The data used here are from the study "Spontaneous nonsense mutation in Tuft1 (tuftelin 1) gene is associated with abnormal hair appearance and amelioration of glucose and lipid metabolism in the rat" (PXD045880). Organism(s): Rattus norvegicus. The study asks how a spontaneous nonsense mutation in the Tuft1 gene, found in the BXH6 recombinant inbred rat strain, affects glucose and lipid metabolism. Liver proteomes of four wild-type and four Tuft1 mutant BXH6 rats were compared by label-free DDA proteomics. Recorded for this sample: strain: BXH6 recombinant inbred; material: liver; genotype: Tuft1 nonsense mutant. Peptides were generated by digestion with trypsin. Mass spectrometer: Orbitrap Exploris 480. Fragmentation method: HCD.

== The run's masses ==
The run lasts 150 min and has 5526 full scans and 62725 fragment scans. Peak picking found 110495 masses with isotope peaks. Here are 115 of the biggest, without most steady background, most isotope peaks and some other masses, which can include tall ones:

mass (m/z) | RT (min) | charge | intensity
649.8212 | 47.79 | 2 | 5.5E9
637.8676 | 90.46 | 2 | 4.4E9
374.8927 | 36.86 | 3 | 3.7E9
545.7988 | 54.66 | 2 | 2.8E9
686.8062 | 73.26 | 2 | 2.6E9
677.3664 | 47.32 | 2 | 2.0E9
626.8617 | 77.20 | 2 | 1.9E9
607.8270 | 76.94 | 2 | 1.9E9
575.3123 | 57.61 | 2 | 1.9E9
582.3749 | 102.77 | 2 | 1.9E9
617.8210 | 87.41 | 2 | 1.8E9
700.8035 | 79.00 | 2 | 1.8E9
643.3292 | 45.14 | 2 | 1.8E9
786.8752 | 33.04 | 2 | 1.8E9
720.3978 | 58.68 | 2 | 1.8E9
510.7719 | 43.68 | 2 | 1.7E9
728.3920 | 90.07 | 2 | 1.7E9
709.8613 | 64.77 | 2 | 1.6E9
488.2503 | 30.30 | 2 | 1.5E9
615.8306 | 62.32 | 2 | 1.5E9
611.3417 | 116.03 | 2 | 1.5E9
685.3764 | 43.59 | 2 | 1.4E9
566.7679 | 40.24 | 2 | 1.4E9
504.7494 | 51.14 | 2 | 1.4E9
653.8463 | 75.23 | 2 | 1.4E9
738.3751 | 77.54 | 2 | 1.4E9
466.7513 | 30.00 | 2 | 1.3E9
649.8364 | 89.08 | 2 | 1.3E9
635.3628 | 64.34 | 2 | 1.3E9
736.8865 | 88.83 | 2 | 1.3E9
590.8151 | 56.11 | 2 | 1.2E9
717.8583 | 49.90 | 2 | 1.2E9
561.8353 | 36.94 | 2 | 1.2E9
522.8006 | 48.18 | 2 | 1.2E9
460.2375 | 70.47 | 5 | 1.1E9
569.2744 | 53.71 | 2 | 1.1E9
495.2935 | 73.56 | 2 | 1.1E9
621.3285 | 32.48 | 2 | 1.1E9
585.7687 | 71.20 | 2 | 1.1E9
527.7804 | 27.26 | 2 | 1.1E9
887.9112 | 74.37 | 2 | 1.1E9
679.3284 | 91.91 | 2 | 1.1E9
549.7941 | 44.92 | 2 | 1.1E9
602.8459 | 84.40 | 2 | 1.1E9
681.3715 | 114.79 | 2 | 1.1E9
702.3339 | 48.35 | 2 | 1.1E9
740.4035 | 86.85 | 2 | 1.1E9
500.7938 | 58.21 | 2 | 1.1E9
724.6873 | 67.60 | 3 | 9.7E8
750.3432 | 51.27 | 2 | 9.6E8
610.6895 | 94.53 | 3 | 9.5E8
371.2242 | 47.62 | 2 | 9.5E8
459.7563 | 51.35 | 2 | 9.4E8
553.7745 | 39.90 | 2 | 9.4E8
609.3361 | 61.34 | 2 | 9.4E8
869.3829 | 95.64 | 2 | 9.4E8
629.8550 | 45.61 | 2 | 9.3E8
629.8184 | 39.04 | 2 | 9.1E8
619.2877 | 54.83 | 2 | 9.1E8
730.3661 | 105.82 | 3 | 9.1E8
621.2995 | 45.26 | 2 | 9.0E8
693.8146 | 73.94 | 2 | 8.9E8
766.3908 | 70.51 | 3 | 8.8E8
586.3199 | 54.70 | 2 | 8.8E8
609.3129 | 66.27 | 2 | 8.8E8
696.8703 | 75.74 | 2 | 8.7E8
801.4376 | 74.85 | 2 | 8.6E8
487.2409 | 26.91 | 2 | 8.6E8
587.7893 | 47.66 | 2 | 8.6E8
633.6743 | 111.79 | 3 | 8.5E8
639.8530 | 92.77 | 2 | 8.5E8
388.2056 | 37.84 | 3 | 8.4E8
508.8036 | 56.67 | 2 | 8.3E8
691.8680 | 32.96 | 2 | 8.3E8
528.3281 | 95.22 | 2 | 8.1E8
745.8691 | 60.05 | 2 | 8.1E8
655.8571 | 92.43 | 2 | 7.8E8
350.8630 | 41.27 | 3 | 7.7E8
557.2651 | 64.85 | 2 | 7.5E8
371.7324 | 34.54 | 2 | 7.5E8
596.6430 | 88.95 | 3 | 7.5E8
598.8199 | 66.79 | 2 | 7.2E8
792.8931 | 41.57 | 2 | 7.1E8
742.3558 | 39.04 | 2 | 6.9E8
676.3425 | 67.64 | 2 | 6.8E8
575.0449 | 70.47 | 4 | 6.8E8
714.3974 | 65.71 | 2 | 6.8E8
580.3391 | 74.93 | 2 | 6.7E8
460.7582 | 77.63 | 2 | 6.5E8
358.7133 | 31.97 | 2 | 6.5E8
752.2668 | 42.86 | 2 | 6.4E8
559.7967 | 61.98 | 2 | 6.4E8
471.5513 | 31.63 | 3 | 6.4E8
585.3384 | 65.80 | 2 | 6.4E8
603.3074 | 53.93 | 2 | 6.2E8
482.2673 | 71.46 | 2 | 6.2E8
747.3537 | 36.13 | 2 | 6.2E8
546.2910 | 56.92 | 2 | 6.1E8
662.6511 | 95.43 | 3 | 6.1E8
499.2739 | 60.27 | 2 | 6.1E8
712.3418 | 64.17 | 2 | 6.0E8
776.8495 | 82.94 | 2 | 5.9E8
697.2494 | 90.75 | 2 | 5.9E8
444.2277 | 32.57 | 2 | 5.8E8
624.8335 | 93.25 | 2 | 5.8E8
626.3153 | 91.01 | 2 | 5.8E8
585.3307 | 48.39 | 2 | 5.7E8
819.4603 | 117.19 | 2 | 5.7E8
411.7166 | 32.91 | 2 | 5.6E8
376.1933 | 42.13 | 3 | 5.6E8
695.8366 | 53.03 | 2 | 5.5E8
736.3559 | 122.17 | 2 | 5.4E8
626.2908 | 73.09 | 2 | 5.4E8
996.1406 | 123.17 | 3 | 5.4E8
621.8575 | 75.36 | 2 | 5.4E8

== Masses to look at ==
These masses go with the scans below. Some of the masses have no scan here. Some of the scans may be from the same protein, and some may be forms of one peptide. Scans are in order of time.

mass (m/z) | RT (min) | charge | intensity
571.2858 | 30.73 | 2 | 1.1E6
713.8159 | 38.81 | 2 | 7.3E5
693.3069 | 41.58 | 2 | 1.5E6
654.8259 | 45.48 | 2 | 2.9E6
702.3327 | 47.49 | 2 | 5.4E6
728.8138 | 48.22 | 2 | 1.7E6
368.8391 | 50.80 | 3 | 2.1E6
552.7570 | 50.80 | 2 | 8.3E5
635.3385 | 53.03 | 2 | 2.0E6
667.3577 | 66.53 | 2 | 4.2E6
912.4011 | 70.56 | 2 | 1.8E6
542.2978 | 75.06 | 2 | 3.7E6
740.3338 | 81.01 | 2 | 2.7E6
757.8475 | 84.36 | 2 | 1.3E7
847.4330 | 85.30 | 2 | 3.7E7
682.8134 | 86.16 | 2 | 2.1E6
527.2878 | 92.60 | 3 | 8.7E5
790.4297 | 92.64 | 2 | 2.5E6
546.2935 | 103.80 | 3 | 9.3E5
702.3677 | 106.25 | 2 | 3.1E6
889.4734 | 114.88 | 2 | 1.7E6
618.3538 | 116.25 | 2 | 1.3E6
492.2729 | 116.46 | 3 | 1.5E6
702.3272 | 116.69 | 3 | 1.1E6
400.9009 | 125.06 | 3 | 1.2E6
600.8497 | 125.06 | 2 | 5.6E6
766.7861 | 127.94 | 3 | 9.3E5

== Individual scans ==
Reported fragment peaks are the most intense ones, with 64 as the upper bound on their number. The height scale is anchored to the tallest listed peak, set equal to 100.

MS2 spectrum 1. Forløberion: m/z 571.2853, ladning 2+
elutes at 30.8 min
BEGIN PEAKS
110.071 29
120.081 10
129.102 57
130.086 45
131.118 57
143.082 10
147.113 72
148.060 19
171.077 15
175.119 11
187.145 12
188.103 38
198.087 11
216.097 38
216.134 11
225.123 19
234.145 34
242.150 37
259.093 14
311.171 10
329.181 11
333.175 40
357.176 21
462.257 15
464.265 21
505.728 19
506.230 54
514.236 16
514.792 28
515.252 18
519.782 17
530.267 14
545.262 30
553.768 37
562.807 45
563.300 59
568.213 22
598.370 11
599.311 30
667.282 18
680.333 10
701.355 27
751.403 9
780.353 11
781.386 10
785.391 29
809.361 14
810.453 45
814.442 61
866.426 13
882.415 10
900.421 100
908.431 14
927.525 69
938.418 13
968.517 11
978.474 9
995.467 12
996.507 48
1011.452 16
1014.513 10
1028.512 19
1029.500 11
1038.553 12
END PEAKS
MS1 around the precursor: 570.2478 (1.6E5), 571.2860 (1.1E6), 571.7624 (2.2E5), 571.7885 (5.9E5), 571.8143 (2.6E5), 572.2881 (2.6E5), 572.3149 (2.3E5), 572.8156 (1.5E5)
Best hit: LQDWHEVSK (confidence 99%)
From: Tubulin-specific chaperone cofactor E-like protein (Tbcel, Q5PQJ7)
Peak labels: 147.113 = y1, 234.145 = y2, 462.257 = y4, 599.311 = y5, 785.391 = y6, 900.421 = y7, 242.150 = b2, 357.176 = b3, 809.361 = b6, 908.431 = b7, 995.467 = b8, 129.102 = y1-H2O, 130.086 = y1-NH3, 216.134 = y2-H2O, 882.415 = y7-H2O, 1011.452 = y8-NH3, 506.230 = y8-NH3++, 225.123 = b2-NH3, 329.181 = a3, 568.213 = int(DWHE), 110.071 = immonium H

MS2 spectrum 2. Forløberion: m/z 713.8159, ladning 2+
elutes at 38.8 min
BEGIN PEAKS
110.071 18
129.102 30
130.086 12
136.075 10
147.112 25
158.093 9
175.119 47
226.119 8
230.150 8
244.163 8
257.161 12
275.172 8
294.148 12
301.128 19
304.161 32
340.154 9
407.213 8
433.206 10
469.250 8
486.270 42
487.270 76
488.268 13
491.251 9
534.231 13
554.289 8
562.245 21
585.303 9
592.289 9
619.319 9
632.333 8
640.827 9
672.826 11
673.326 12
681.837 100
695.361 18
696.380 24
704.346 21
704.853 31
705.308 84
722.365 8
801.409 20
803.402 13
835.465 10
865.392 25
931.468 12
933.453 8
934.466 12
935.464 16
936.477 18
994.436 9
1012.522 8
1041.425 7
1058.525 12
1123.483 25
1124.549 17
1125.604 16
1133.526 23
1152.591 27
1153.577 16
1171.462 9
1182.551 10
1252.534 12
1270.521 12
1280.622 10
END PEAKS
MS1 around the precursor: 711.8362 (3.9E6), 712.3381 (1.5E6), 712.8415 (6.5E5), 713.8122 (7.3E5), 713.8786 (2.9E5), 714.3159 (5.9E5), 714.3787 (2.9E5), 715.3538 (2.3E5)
Best hit: RVSFEMDEEER (confidence 99%)
From: MICOS complex subunit Mic25 (Chchd6, D4A7N1)
Peak labels: 175.119 = y1, 304.161 = y2, 433.206 = y3, 562.245 = y4, 1171.462 = y9, 1270.521 = y10, 619.319 = b5, 865.392 = b7, 994.436 = b8, 1123.483 = b9, 1252.534 = b10, 158.093 = y1-NH3, 705.308 = precursor-NH3++

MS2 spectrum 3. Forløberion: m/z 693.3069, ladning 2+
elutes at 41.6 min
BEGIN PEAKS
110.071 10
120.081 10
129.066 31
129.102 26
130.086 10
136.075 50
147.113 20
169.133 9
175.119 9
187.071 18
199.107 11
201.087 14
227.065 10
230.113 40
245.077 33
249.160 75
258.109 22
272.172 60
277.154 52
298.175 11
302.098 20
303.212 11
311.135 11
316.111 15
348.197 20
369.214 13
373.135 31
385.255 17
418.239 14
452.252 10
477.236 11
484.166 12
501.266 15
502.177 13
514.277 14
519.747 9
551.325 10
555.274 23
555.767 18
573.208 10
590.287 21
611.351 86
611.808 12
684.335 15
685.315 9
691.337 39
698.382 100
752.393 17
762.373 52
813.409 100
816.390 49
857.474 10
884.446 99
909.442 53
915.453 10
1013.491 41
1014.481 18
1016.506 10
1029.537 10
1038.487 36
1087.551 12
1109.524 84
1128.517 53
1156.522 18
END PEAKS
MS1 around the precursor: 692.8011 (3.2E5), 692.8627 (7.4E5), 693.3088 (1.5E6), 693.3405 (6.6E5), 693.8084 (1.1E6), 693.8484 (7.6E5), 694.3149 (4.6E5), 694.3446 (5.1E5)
Best hit: AGEDEADSPELPR (confidence 90%)
From: Ferredoxin-2, mitochondrial (Fdx2, A6JNN6)
Peak labels: 175.119 = y1, 272.172 = y2, 385.255 = y3, 611.351 = y5, 698.382 = y6, 813.409 = y7, 884.446 = y8, 1013.491 = y9, 1128.517 = y10, 129.066 = b2, 258.109 = b3, 373.135 = b4, 502.177 = b5, 484.166 = b5-H2O, 230.113 = a3, 187.071 = int(GE), 201.087 = int(EA), 227.065 = int(ED-H2O), 245.077 = int(ED), 302.098 = int(GED), 316.111 = int(DEA)

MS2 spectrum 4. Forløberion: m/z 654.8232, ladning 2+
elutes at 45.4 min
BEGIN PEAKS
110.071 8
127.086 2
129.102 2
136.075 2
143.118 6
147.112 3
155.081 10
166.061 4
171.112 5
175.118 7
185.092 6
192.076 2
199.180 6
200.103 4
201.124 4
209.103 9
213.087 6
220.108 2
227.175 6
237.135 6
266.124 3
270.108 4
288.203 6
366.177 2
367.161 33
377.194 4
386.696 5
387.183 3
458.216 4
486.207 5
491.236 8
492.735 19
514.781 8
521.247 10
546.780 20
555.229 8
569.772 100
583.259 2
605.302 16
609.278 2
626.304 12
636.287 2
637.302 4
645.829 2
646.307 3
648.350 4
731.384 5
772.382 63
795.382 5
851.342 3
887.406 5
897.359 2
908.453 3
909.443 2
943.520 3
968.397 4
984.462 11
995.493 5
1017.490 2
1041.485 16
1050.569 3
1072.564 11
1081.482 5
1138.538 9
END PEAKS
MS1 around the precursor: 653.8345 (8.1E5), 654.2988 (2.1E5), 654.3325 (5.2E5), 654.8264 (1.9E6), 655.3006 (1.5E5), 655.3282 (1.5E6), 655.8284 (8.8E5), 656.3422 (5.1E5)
Best hit: VAPGPDPEEEIR (confidence 99%)
From: KN motif and ankyrin repeat domain-containing protein 2 (Kank2, D3ZD05)
Peak labels: 175.118 = y1, 288.203 = y2, 772.382 = y6, 386.696 = y6++, 887.406 = y7, 984.462 = y8, 492.735 = y8++, 1041.485 = y9, 521.247 = y9++, 1138.538 = y10, 569.772 = y10++, 171.112 = b2, 143.118 = a2, 646.307 = precursor-NH3++, 127.086 = int(PG-CO), 155.081 = int(PG), 185.092 = int(PD-CO), 213.087 = int(PD), 270.108 = int(GPD), 367.161 = int(PGPD)

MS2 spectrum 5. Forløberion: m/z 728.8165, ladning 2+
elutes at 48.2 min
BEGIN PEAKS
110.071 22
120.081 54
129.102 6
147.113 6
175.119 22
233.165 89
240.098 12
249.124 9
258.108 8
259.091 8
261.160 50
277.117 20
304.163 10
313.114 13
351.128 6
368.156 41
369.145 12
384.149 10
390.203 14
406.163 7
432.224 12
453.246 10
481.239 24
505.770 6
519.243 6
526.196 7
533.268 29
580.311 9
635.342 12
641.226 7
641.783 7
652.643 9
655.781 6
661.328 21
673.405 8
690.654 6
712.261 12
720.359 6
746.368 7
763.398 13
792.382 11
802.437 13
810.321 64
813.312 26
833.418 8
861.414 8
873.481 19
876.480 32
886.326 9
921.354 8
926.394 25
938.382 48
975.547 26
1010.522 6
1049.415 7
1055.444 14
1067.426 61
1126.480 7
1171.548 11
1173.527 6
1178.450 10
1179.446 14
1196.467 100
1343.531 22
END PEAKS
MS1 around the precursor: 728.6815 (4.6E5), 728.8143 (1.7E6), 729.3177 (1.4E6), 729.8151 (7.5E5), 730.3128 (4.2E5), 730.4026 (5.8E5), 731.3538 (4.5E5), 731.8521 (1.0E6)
Best hit: IFEEQC[Methylthio]QTQER (confidence 99%)
From: Phosphatidylinositol 3-kinase regulatory subunit alpha (Pik3r1, A6I5C4)
Peak labels: 175.119 = y1, 304.163 = y2, 432.224 = y3, 533.268 = y4, 661.328 = y5, 810.321 = y6, 938.382 = y7, 1067.426 = y8, 1196.467 = y9, 1343.531 = y10, 261.160 = b2, 390.203 = b3, 519.243 = b4, 921.354 = y7-NH3, 1049.415 = y8-H2O, 1178.450 = y9-H2O, 1179.446 = y9-NH3, 233.165 = a2, 240.098 = int(EQ-H2O), 249.124 = int(FE-CO), 258.108 = int(EQ), 259.091 = int(EE), 277.117 = int(FE), 406.163 = int(FEE), 120.081 = immonium F

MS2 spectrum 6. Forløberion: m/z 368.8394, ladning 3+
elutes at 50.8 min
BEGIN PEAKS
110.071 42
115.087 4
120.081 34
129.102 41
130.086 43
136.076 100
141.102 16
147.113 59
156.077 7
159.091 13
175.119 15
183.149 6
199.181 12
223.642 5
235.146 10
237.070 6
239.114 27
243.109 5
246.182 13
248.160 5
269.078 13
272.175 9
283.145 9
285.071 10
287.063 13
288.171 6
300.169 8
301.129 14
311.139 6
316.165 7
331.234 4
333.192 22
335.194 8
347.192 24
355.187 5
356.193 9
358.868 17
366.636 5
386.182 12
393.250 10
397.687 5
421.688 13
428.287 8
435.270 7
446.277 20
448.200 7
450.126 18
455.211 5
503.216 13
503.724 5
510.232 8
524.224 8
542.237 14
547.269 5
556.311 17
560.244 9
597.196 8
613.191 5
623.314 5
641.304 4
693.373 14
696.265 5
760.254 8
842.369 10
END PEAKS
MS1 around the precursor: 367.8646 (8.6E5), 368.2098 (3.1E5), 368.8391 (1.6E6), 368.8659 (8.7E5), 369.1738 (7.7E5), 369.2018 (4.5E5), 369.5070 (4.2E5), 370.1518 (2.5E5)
Best hit: VYC[Methylthio]HYFVK (confidence 99%)
From: Large ribosomal subunit protein uL22m (Mrpl22, P0C2C0)
Peak labels: 147.113 = y1, 246.182 = y2, 393.250 = y3, 556.311 = y4, 693.373 = y5, 347.192 = y5++, 842.369 = y6, 421.688 = y6++, 503.216 = y7++, 129.102 = y1-H2O, 130.086 = y1-NH3, 235.146 = a2, 283.145 = int(YF-CO), 287.063 = int(C[Methylthio]H), 301.129 = int(HY), 311.139 = int(YF), 448.200 = int(HYF), 450.126 = int(YC[Methylthio]H), 547.269 = int(HYFV), 597.196 = int(C[Methylthio]HYF), 613.191 = int(YC[Methylthio]HY), 110.071 = immonium H, 120.081 = immonium F, 136.076 = immonium Y

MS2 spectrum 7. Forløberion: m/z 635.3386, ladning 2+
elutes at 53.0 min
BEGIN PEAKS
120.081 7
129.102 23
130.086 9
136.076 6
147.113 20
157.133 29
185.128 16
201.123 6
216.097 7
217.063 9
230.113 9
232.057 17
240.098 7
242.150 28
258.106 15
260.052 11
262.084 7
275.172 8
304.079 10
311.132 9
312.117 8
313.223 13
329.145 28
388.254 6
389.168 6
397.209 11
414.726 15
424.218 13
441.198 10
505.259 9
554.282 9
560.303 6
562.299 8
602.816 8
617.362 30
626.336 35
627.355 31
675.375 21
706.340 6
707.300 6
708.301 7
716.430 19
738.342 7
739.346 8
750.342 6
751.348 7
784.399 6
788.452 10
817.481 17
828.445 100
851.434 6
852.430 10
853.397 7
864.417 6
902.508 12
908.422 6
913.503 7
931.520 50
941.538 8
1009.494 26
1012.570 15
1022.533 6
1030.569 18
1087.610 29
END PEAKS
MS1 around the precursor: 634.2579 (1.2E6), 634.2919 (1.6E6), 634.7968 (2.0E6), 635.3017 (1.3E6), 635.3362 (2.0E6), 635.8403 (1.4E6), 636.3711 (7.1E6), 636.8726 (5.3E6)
Best hit: QEAIPEDVIQK (confidence 99%)
From: Insulin-degrading enzyme (Ide, P35559)
Peak labels: 147.113 = y1, 275.172 = y2, 388.254 = y3, 828.445 = y7, 414.726 = y7++, 941.538 = y8, 1012.570 = y9, 258.106 = b2, 329.145 = b3, 129.102 = y1-H2O, 130.086 = y1-NH3, 562.299 = y10-H2O++, 240.098 = b2-H2O, 311.132 = b3-H2O, 312.117 = b3-NH3, 424.218 = b4-H2O, 864.417 = b8-H2O, 230.113 = a2, 626.336 = precursor-H2O++, 441.198 = int(PEDV), 554.282 = int(PEDVI)

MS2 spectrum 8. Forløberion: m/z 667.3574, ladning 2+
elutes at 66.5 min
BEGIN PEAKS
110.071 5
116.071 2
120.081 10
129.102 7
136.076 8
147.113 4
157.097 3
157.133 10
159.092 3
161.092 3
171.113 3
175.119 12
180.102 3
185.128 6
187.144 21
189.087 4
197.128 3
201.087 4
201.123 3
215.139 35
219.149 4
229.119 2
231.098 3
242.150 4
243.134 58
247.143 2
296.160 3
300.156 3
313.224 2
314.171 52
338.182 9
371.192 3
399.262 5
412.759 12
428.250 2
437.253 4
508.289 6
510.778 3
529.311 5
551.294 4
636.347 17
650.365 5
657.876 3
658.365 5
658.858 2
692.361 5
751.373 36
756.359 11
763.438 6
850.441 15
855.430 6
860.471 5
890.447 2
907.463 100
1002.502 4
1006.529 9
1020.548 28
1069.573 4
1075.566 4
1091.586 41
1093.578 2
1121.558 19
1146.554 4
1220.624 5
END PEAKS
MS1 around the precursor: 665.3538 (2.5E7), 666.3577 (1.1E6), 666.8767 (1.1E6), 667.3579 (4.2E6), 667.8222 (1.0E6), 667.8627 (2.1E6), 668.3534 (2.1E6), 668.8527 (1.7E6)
Best hit: LEALGVDQAVYR (confidence 99%)
From: Coiled-coil domain-containing protein 43 (Ccdc43, Q5BK07)
Peak labels: 175.119 = y1, 338.182 = y2, 437.253 = y3, 508.289 = y4, 636.347 = y5, 751.373 = y6, 850.441 = y7, 907.463 = y8, 1020.548 = y9, 510.778 = y9++, 1091.586 = y10, 1220.624 = y11, 243.134 = b2, 314.171 = b3, 296.160 = b3-H2O, 215.139 = a2, 129.102 = int(GV-CO), 157.097 = int(GV), 157.133 = int(AL-CO), 171.113 = int(LG), 185.128 = int(AL), 201.087 = int(EA), 242.150 = int(ALG), 371.192 = int(EALG), 136.076 = immonium Y
Probably mixed in: STGSFVGELM[Oxidation]YK, charge 2, m/z 667.82; its peaks: 147.113 = y1, 189.087 = b2, 756.359 = y6, 855.430 = y7, 1002.502 = y8, 1146.554 = y10

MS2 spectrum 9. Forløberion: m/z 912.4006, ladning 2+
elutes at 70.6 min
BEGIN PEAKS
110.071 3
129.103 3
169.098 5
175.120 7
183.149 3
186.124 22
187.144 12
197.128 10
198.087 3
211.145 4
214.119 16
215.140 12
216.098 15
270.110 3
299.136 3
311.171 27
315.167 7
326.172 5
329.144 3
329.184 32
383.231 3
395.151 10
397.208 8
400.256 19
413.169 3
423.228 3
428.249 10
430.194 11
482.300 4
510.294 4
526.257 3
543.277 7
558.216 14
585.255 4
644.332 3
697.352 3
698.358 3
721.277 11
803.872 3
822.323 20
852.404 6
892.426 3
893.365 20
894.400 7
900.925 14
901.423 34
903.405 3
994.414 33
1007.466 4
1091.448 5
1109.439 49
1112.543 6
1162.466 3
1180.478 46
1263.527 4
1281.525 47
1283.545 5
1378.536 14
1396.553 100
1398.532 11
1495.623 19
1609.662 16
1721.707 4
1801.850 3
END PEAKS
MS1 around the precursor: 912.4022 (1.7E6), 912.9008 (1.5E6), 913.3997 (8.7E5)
Best hit: ITNVDTADTATYYC[Methylthio]AR (confidence 99%)
From: Igh-6 protein (Igh-6, Q569B3)
Peak labels: 175.120 = y1, 395.151 = y3, 558.216 = y4, 721.277 = y5, 822.323 = y6, 893.365 = y7, 994.414 = y8, 1109.439 = y9, 1180.478 = y10, 1281.525 = y11, 1396.553 = y12, 1495.623 = y13, 1609.662 = y14, 215.140 = b2, 329.184 = b3, 428.249 = b4, 543.277 = b5, 644.332 = b6, 1162.466 = y10-H2O, 1378.536 = y12-H2O, 197.128 = b2-H2O, 311.171 = b3-H2O, 697.352 = b7-H2O, 187.144 = a2, 400.256 = a4, 186.124 = int(NV-CO), 198.087 = int(TN-H2O), 214.119 = int(NV), 216.098 = int(TN), 315.167 = int(TNV), 329.144 = int(NVD), 430.194 = int(TNVD)

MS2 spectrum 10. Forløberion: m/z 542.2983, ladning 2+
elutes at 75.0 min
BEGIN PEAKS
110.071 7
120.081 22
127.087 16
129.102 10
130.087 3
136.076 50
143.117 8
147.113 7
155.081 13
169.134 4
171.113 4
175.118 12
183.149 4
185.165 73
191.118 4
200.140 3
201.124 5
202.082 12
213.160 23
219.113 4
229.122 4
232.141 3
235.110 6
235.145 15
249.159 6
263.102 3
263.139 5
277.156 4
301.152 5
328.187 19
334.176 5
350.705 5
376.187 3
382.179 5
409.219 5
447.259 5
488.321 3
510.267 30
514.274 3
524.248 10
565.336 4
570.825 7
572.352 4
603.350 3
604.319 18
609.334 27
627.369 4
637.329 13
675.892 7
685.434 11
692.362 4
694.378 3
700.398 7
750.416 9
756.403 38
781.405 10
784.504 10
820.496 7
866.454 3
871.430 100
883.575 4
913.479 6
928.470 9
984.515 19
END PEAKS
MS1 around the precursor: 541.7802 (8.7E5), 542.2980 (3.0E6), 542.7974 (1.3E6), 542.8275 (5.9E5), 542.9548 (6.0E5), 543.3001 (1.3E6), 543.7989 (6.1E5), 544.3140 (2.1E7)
Best hit: VLDFVTYAR (confidence 99%)
From: Cytochrome P450 family 8 subfamily B member 1 (Cyp8b1, G3V8J2)
Peak labels: 175.118 = y1, 409.219 = y3, 510.267 = y4, 609.334 = y5, 756.403 = y6, 871.430 = y7, 984.515 = y8, 213.160 = b2, 328.187 = b3, 185.165 = a2, 201.124 = int(VT), 235.110 = int(YA), 263.102 = int(DF), 376.187 = int(LDF), 120.081 = immonium F, 136.076 = immonium Y

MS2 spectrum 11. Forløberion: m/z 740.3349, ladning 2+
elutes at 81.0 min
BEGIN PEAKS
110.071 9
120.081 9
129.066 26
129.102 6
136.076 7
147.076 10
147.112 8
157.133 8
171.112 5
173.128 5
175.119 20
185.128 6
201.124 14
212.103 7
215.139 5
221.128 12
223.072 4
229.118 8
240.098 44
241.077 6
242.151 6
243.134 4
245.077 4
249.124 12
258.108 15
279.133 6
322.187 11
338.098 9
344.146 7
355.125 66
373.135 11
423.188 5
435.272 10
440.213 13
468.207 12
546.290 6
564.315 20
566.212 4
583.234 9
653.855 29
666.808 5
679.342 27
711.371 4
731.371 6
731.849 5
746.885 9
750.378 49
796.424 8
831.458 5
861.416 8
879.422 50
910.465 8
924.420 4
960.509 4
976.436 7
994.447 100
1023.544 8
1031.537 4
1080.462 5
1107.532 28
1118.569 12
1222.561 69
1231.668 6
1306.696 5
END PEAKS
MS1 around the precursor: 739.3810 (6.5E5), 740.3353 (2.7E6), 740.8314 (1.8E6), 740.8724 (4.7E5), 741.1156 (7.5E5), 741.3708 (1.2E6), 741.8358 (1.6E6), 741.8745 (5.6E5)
Best hit: EQDLDEADELFR (confidence 99%)
From: Cytochrome P450 family 8 subfamily B member 1 (Cyp8b1, G3V8J2)
Peak labels: 175.119 = y1, 322.187 = y2, 435.272 = y3, 564.315 = y4, 679.342 = y5, 750.378 = y6, 879.422 = y7, 440.213 = y7++, 994.447 = y8, 1107.532 = y9, 1222.561 = y10, 258.108 = b2, 373.135 = b3, 861.416 = y7-H2O, 976.436 = y8-H2O, 666.808 = y11-H2O++, 240.098 = b2-H2O, 355.125 = b3-H2O, 468.207 = b4-H2O, 583.234 = b5-H2O, 201.124 = int(DL-CO), 215.139 = int(EL-CO), 229.118 = int(DL), 243.134 = int(EL), 245.077 = int(DE), 344.146 = int(DLD), 120.081 = immonium F

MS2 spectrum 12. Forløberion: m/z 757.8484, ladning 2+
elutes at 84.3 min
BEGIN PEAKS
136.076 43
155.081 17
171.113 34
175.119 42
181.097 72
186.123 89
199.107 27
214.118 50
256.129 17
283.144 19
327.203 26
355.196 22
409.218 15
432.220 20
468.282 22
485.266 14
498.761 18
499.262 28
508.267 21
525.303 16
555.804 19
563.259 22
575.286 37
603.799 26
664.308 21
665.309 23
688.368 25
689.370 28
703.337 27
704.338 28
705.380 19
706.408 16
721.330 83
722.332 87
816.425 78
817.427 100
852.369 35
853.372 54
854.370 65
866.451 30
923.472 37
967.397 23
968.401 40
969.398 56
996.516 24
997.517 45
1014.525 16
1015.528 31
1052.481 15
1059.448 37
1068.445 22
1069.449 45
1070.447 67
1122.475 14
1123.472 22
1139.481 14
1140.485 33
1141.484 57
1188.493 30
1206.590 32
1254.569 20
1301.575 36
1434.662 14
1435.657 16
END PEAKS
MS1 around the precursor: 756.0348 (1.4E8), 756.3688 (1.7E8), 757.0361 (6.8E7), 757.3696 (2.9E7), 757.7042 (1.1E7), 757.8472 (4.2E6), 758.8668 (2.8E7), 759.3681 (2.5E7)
Best hit: NVLEGSDEYLVC[Methylthio]K (confidence 90%)
From: Igh-6 protein (Igh-6, Q569B3)
Peak labels: 508.267 = y4, 1059.448 = y9, 1188.493 = y10, 1301.575 = y11, 214.118 = b2, 327.203 = b3, 186.123 = a2, 136.076 = immonium Y

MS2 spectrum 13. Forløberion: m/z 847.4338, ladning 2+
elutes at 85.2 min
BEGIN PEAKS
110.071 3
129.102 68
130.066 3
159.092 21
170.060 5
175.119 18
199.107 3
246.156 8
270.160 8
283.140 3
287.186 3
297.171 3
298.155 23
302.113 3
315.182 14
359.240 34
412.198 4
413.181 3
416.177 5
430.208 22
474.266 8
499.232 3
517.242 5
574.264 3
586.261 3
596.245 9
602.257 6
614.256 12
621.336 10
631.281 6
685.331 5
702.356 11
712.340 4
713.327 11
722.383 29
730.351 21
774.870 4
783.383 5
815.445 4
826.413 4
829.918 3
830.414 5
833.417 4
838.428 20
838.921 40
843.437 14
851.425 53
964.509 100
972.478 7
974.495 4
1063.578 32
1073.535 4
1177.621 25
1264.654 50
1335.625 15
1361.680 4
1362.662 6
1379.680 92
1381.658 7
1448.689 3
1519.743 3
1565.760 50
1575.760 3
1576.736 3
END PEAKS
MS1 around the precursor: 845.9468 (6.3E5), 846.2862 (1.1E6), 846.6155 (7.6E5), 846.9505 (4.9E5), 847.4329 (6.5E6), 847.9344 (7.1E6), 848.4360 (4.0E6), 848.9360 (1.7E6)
Best hit: KWDSNVIETFDIAR (confidence 99%)
From: StAR-related lipid transfer domain containing 10 (Stard10, Q5BJN1)
Peak labels: 175.119 = y1, 246.156 = y2, 359.240 = y3, 474.266 = y4, 621.336 = y5, 722.383 = y6, 851.425 = y7, 964.509 = y8, 1063.578 = y9, 1177.621 = y10, 1264.654 = y11, 1379.680 = y12, 1565.760 = y13, 783.383 = y13++, 315.182 = b2, 430.208 = b3, 517.242 = b4, 631.281 = b5, 730.351 = b6, 843.437 = b7, 972.478 = b8, 1073.535 = b9, 1335.625 = b11, 1519.743 = b13, 833.417 = y7-H2O, 1361.680 = y12-H2O, 1362.662 = y12-NH3, 774.870 = y13-NH3++, 297.171 = b2-H2O, 298.155 = b2-NH3, 412.198 = b3-H2O, 413.181 = b3-NH3, 499.232 = b4-H2O, 614.256 = b5-NH3, 712.340 = b6-H2O, 713.327 = b6-NH3, 826.413 = b7-NH3, 287.186 = a2, 702.356 = a6, 815.445 = a7, 838.428 = precursor-H2O++, 838.921 = precursor-NH3++, 302.113 = int(WD), 416.177 = int(DSNV), 159.092 = immonium W

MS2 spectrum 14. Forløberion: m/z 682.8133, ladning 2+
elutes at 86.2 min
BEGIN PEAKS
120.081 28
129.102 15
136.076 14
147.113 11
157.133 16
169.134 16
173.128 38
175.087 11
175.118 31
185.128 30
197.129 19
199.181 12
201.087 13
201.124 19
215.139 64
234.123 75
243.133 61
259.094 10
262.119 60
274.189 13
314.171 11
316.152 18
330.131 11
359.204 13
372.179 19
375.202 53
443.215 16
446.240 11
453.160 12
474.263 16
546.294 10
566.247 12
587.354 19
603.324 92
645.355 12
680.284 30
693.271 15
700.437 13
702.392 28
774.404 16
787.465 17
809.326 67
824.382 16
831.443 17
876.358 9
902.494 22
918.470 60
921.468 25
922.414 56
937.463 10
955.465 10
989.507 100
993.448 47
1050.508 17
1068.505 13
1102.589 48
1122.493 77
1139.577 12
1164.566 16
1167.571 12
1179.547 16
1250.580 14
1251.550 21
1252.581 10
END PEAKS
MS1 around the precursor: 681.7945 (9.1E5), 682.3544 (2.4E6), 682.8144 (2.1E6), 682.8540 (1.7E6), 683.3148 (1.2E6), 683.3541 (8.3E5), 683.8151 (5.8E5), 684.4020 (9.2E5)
Best hit: LEEALENLC[Methylthio]ER (confidence 99%)
From: Canopy 4 homolog (Zebrafish) (Cnpy4, B1WC84)
Peak labels: 175.118 = y1, 453.160 = y3, 566.247 = y4, 680.284 = y5, 809.326 = y6, 922.414 = y7, 993.448 = y8, 1122.493 = y9, 1251.550 = y10, 243.133 = b2, 372.179 = b3, 443.215 = b4, 215.139 = a2, 314.171 = int(EAL), 330.131 = int(EEA)
Probably mixed in: SLDM[Oxidation]DSIIAEVR, charge 2, m/z 682.84; its peaks: 201.124 = b2, 274.189 = y2, 316.152 = b3, 587.354 = y5, 700.437 = y6, 787.465 = y7, 902.494 = y8

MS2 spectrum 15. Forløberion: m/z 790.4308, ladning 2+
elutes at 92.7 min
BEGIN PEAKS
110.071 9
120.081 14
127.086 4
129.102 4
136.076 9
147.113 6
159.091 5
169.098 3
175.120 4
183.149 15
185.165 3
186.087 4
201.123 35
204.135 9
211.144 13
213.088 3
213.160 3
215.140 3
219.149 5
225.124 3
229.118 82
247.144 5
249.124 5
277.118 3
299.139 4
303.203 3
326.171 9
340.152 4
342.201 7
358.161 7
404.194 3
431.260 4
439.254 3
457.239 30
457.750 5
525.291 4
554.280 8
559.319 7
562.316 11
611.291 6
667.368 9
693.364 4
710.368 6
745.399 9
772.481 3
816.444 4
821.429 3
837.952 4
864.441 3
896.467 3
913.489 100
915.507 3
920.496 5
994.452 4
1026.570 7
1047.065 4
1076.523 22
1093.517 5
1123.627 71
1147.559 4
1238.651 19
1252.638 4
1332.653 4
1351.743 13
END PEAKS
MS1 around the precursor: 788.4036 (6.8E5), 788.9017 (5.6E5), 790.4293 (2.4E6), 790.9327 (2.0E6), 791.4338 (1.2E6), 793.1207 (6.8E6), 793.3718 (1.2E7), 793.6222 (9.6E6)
Best hit: VELDPLPAWQQVGK (confidence 99%)
From: Intercellular adhesion molecule 1 (Icam1, Q00238)
Peak labels: 147.113 = y1, 204.135 = y2, 303.203 = y3, 431.260 = y4, 559.319 = y5, 745.399 = y6, 816.444 = y7, 913.489 = y8, 1026.570 = y9, 1123.627 = y10, 562.316 = y10++, 1238.651 = y11, 1351.743 = y12, 229.118 = b2, 342.201 = b3, 554.280 = b5, 667.368 = b6, 129.102 = y1-H2O, 896.467 = y8-NH3, 201.123 = a2, 169.098 = int(PA), 183.149 = int(PL-CO), 211.144 = int(PL), 213.088 = int(DP), 326.171 = int(LDP), 340.152 = int(ELD-H2O), 358.161 = int(ELD), 439.254 = int(LDPL), 611.291 = int(PAWQQ), 159.091 = immonium W

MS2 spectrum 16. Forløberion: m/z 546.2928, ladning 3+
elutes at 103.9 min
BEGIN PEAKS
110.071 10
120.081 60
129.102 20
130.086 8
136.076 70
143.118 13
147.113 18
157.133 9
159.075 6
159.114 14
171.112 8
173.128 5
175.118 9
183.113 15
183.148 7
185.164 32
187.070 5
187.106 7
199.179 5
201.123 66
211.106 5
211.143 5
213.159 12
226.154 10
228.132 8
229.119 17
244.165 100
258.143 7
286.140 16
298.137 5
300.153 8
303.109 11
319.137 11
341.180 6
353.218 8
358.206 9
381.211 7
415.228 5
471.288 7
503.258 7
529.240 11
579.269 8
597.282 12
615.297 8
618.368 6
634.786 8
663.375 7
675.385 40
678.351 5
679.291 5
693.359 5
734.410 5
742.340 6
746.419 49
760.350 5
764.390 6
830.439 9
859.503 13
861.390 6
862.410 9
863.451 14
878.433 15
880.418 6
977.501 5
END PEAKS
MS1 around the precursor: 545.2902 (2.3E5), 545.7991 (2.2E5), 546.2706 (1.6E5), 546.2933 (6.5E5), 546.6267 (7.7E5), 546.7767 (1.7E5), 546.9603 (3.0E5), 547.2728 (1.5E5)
Best hit: EVAVDTYLAGFNLPK (confidence 98%)
From: Cytochrome P450 2J3 (Cyp2j3, P51590)
Peak labels: 147.113 = y1, 244.165 = y2, 471.288 = y4, 618.368 = y5, 675.385 = y6, 746.419 = y7, 859.503 = y8, 229.119 = b2, 300.153 = b3, 615.297 = b6, 129.102 = y1-H2O, 130.086 = y1-NH3, 226.154 = y2-H2O, 211.106 = b2-H2O, 381.211 = b4-H2O, 597.282 = b6-H2O, 760.350 = b7-H2O, 201.123 = a2, 143.118 = int(VA-CO), 171.112 = int(VA), 183.148 = int(LP-CO), 211.143 = int(LP), 228.132 = int(NL), 286.140 = int(AVD), 319.137 = int(GFN), 120.081 = immonium F, 136.076 = immonium Y

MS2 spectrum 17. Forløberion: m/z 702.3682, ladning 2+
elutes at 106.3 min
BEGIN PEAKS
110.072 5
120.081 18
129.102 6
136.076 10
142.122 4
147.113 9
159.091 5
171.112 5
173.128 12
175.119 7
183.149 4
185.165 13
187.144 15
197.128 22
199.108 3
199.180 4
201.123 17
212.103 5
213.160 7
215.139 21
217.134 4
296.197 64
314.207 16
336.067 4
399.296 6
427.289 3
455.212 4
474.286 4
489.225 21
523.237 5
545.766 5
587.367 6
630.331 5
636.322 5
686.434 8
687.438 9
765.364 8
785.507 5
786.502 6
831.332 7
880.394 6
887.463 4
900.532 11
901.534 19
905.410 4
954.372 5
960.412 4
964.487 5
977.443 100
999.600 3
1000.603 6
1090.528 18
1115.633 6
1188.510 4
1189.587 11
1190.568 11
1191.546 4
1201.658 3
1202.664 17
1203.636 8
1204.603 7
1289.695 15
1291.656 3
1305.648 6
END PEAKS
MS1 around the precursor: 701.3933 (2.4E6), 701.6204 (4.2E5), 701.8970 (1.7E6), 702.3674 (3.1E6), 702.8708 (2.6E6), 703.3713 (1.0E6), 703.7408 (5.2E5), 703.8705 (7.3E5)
Best hit: LTVLPDELC[Methylthio]NLK (confidence 99%)
From: Leucine-rich repeat-containing protein 57 (Lrrc57, Q5FVI3)
Peak labels: 147.113 = y1, 523.237 = y4, 636.322 = y5, 765.364 = y6, 880.394 = y7, 977.443 = y8, 489.225 = y8++, 1090.528 = y9, 545.766 = y9++, 1189.587 = y10, 215.139 = b2, 314.207 = b3, 427.289 = b4, 129.102 = y1-H2O, 960.412 = y8-NH3, 197.128 = b2-H2O, 296.197 = b3-H2O, 187.144 = a2, 399.296 = a4, 185.165 = int(VL-CO), 213.160 = int(VL), 455.212 = int(LPDE)
Probably mixed in: ISSDVDVVLLWR, charge 2, m/z 701.39; its peaks: 175.119 = y1, 201.123 = b2, 474.286 = y3, 587.367 = y4, 686.434 = y5, 785.507 = y6, 900.532 = y7, 999.600 = y8, 1201.658 = y10

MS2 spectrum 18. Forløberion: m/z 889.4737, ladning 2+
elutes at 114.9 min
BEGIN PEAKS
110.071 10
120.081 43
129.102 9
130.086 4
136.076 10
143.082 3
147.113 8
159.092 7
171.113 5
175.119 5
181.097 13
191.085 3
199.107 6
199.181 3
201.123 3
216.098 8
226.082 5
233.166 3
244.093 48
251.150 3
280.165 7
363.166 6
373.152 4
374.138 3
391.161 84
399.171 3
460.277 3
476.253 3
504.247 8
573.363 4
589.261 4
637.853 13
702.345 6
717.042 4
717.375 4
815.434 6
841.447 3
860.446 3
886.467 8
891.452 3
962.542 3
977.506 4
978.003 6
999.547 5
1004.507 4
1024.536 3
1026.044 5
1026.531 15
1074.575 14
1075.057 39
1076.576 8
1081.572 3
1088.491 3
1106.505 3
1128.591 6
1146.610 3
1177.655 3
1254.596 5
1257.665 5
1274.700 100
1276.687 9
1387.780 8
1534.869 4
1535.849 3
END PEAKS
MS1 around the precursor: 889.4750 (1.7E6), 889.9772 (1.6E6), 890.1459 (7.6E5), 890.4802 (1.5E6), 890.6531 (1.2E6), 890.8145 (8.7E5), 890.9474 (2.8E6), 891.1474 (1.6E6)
Best hit: NEFIPTNFEILALEK (confidence 99%)
From: Insulin-degrading enzyme (Ide, P35559)
Peak labels: 147.113 = y1, 460.277 = y4, 573.363 = y5, 1177.655 = y10, 1274.700 = y11, 637.853 = y11++, 1387.780 = y12, 244.093 = b2, 391.161 = b3, 504.247 = b4, 702.345 = b6, 129.102 = y1-H2O, 130.086 = y1-NH3, 1257.665 = y11-NH3, 226.082 = b2-H2O, 373.152 = b3-H2O, 374.138 = b3-NH3, 216.098 = a2, 363.166 = a3, 476.253 = a4, 171.113 = int(PT-CO), 181.097 = int(PT-H2O), 199.107 = int(PT), 589.261 = int(PTNFE), 120.081 = immonium F

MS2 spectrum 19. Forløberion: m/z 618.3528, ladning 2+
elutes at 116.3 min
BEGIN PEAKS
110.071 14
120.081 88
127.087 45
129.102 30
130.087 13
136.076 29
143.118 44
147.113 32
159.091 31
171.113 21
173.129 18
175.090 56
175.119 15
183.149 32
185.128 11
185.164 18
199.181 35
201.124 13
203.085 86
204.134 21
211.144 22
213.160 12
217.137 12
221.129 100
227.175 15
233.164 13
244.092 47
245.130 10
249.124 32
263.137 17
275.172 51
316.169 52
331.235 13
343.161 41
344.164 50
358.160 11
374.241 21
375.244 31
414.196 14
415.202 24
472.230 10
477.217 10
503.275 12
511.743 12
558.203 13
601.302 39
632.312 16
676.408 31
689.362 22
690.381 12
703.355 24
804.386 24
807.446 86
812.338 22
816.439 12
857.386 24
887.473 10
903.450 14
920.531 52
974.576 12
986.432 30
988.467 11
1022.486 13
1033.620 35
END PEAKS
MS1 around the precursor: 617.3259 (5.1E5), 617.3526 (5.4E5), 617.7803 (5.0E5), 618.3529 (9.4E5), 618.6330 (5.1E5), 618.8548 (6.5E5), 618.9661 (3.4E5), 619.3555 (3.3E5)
Best hit: AMLIMTMLLAK (confidence 99%)
From: BH3-interacting domain death agonist (Bid, Q9JLT6)
Peak labels: 147.113 = y1, 331.235 = y3, 676.408 = y6, 807.446 = y7, 920.531 = y8, 1033.620 = y9, 203.085 = b2, 316.169 = b3, 129.102 = y1-H2O, 130.087 = y1-NH3, 201.124 = y2-NH3, 175.090 = a2, 477.217 = int(IMTM)

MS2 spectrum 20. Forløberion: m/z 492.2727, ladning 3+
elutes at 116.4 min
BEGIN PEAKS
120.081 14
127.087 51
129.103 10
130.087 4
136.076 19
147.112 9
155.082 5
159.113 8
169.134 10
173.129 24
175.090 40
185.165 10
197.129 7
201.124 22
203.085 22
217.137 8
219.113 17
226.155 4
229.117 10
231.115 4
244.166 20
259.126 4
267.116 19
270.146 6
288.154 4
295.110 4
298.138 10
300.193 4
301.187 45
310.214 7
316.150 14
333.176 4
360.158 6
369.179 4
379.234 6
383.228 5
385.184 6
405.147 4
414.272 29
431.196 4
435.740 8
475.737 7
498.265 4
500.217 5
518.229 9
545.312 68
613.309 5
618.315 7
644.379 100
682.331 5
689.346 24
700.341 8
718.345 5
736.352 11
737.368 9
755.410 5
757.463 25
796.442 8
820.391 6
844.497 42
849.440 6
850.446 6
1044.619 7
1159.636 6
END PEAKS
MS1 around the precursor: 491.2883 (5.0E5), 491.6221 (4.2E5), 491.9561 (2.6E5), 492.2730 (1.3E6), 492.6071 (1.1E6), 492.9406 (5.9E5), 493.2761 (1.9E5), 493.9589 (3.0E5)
Best hit: AMLDSLSLVMLGPK (confidence 99%)
From: Cytochrome P450 family 8 subfamily B member 1 (Cyp8b1, G3V8J2)
Peak labels: 147.112 = y1, 244.166 = y2, 301.187 = y3, 414.272 = y4, 545.312 = y5, 644.379 = y6, 757.463 = y7, 379.234 = y7++, 844.497 = y8, 1044.619 = y10, 1159.636 = y11, 203.085 = b2, 431.196 = b4, 518.229 = b5, 718.345 = b7, 129.103 = y1-H2O, 130.087 = y1-NH3, 226.155 = y2-H2O, 500.217 = b5-H2O, 700.341 = b7-H2O, 175.090 = a2, 127.087 = int(GP-CO), 155.082 = int(GP), 173.129 = int(SL-CO), 201.124 = int(SL), 229.117 = int(LD), 231.115 = int(VM), 270.146 = int(SLS-H2O), 288.154 = int(SLS), 298.138 = int(LDS-H2O), 300.193 = int(SLV), 316.150 = int(LDS), 360.158 = int(MLD)

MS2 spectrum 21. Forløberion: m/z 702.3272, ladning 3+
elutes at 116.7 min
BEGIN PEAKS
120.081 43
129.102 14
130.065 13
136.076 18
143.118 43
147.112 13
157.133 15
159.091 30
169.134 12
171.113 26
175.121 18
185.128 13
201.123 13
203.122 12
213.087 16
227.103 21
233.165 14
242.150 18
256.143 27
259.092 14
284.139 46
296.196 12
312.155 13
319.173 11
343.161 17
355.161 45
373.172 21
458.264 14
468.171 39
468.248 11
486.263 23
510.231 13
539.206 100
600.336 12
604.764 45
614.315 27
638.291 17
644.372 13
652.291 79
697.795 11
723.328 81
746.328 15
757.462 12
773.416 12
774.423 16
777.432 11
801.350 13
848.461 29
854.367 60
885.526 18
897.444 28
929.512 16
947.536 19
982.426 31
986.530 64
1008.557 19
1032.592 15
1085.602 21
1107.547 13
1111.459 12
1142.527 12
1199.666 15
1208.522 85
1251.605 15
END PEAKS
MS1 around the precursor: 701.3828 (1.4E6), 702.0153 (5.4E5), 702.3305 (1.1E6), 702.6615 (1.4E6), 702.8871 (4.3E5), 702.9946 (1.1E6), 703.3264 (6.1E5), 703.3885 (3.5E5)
Best hit: GLSDLQPWPEQMAIAC[Methylthio]GSR (confidence 99%)
From: Dolichyl-phosphate beta-glucosyltransferase (Alg5, A6JVD5)
Peak labels: 175.121 = y1, 319.173 = y3, 468.171 = y4, 539.206 = y5, 652.291 = y6, 723.328 = y7, 854.367 = y8, 982.426 = y9, 1111.459 = y10, 1208.522 = y11, 604.764 = y11++, 746.328 = y13++, 171.113 = b2, 373.172 = b4, 614.315 = b6, 897.444 = b8, 1251.605 = b11, 801.350 = y14-H2O++, 355.161 = b4-H2O, 468.248 = b5-H2O, 143.118 = a2, 157.133 = int(AI-CO), 185.128 = int(AI), 201.123 = int(LS), 227.103 = int(PE), 242.150 = int(LQ), 256.143 = int(PW-CO), 284.139 = int(PW), 510.231 = int(PWPE), 638.291 = int(PWPEQ), 159.091 = immonium W

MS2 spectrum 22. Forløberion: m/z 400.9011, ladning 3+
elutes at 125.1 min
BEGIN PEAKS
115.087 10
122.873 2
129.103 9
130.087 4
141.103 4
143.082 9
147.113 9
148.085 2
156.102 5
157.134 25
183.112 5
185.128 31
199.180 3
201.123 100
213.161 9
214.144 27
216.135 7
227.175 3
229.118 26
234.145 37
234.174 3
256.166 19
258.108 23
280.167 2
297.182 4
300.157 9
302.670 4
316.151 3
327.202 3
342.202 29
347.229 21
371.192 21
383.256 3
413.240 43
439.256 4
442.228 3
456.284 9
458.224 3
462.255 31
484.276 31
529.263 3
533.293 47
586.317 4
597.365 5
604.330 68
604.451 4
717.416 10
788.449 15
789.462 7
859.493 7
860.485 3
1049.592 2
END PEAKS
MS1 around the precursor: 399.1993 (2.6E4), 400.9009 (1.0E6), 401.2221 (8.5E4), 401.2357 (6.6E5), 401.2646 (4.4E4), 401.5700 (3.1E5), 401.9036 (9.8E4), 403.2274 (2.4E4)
Best hit: DILAAIAADLSK (confidence 99%)
From: Aldehyde dehydrogenase family 3 member A2 (Aldh3a2, P30839)
Peak labels: 147.113 = y1, 234.145 = y2, 347.229 = y3, 462.255 = y4, 533.293 = y5, 604.330 = y6, 302.670 = y6++, 717.416 = y7, 788.449 = y8, 859.493 = y9, 229.118 = b2, 342.202 = b3, 413.240 = b4, 484.276 = b5, 597.365 = b6, 129.103 = y1-H2O, 130.087 = y1-NH3, 216.135 = y2-H2O, 586.317 = y6-H2O, 201.123 = a2, 456.284 = a5, 115.087 = int(AA-CO), 143.082 = int(AA), 157.134 = int(LA-CO), 185.128 = int(LA), 199.180 = int(IL-CO), 227.175 = int(IL), 256.166 = int(LAA), 258.108 = int(AAD), 300.157 = int(ADL), 316.151 = int(DLS), 327.202 = int(AAIA), 371.192 = int(IAAD)

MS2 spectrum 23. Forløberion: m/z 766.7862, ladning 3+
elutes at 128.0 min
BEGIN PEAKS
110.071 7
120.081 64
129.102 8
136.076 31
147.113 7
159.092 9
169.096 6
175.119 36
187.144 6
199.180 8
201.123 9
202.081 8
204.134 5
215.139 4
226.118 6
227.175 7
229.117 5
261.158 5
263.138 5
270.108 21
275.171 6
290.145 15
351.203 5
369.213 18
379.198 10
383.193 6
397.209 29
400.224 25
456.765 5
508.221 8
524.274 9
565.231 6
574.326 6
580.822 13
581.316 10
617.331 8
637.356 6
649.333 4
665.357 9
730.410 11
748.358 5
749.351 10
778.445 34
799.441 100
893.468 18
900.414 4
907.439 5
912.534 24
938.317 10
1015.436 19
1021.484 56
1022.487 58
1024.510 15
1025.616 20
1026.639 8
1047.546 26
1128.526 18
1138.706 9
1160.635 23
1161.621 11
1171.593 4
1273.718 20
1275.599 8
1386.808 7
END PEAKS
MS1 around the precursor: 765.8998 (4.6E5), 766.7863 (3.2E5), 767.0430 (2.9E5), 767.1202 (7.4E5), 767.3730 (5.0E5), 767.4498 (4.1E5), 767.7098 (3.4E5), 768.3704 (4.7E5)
Best hit: HVSILDLPGDILIIPQATLGGR (confidence 90%)
From: D-aminoacyl-tRNA deacylase 2 (Dtd2, A6HBI1)
Peak labels: 175.119 = y1, 574.326 = y6, 799.441 = y8, 400.224 = y8++, 912.534 = y9, 456.765 = y9++, 1025.616 = y10, 1138.706 = y11, 665.357 = b6, 778.445 = b7, 1047.546 = b10, 524.274 = b10++, 1160.635 = b11, 580.822 = b11++, 1273.718 = b12, 637.356 = b12++, 1386.808 = b13, 270.108 = int(PGD), 383.193 = int(DLPG), 110.071 = immonium H

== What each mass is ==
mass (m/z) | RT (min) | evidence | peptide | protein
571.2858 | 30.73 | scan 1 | LQDWHEVSK | Tbcel
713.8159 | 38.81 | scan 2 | RVSFEMDEEER | Chchd6
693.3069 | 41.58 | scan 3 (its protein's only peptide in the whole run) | AGEDEADSPELPR | Fdx2 (rests on one peptide)
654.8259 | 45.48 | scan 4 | VAPGPDPEEEIR | Kank2
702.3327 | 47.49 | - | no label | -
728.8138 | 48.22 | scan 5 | IFEEQC[Methylthio]QTQER | Pik3r1
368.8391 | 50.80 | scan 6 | VYC[Methylthio]HYFVK | Mrpl22
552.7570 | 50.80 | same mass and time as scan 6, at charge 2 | VYC[Methylthio]HYFVK | Mrpl22
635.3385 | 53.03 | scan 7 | QEAIPEDVIQK | Ide
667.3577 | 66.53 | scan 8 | LEALGVDQAVYR | Ccdc43
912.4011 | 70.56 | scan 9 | ITNVDTADTATYYC[Methylthio]AR | Igh-6
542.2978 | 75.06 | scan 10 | VLDFVTYAR | Cyp8b1
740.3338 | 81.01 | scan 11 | EQDLDEADELFR | Cyp8b1
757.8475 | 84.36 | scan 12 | NVLEGSDEYLVC[Methylthio]K | Igh-6
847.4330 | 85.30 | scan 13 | KWDSNVIETFDIAR | Stard10
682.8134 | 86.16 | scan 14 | LEEALENLC[Methylthio]ER | Cnpy4
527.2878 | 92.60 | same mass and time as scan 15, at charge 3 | VELDPLPAWQQVGK | Icam1
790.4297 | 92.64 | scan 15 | VELDPLPAWQQVGK | Icam1
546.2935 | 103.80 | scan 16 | EVAVDTYLAGFNLPK | Cyp2j3
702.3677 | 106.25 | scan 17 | LTVLPDELC[Methylthio]NLK | Lrrc57
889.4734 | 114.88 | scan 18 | NEFIPTNFEILALEK | Ide
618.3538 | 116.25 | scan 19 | AMLIMTMLLAK | Bid
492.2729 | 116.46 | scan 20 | AMLDSLSLVMLGPK | Cyp8b1
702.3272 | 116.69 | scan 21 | GLSDLQPWPEQMAIAC[Methylthio]GSR | Alg5
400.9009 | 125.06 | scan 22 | DILAAIAADLSK | Aldh3a2
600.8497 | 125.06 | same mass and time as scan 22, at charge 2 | DILAAIAADLSK | Aldh3a2
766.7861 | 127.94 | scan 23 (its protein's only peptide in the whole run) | HVSILDLPGDILIIPQATLGGR | Dtd2 (rests on one peptide)

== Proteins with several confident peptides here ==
- Scans 7 and 18: 2 peptides of Insulin-degrading enzyme (Ide, P35559). These scans cover residues 502-512 and 528-542 of its 1019 residues.
- Scans 9 and 12: 2 peptides of Igh-6 protein (Igh-6, Q569B3). These scans cover residues 103-118 and 219-231 of its 617 residues.
- Scans 10, 11 and 20: 3 peptides of Cytochrome P450 family 8 subfamily B member 1 (Cyp8b1, G3V8J2). These scans cover residues 94-102, 140-153 and 191-202 of its 551 residues.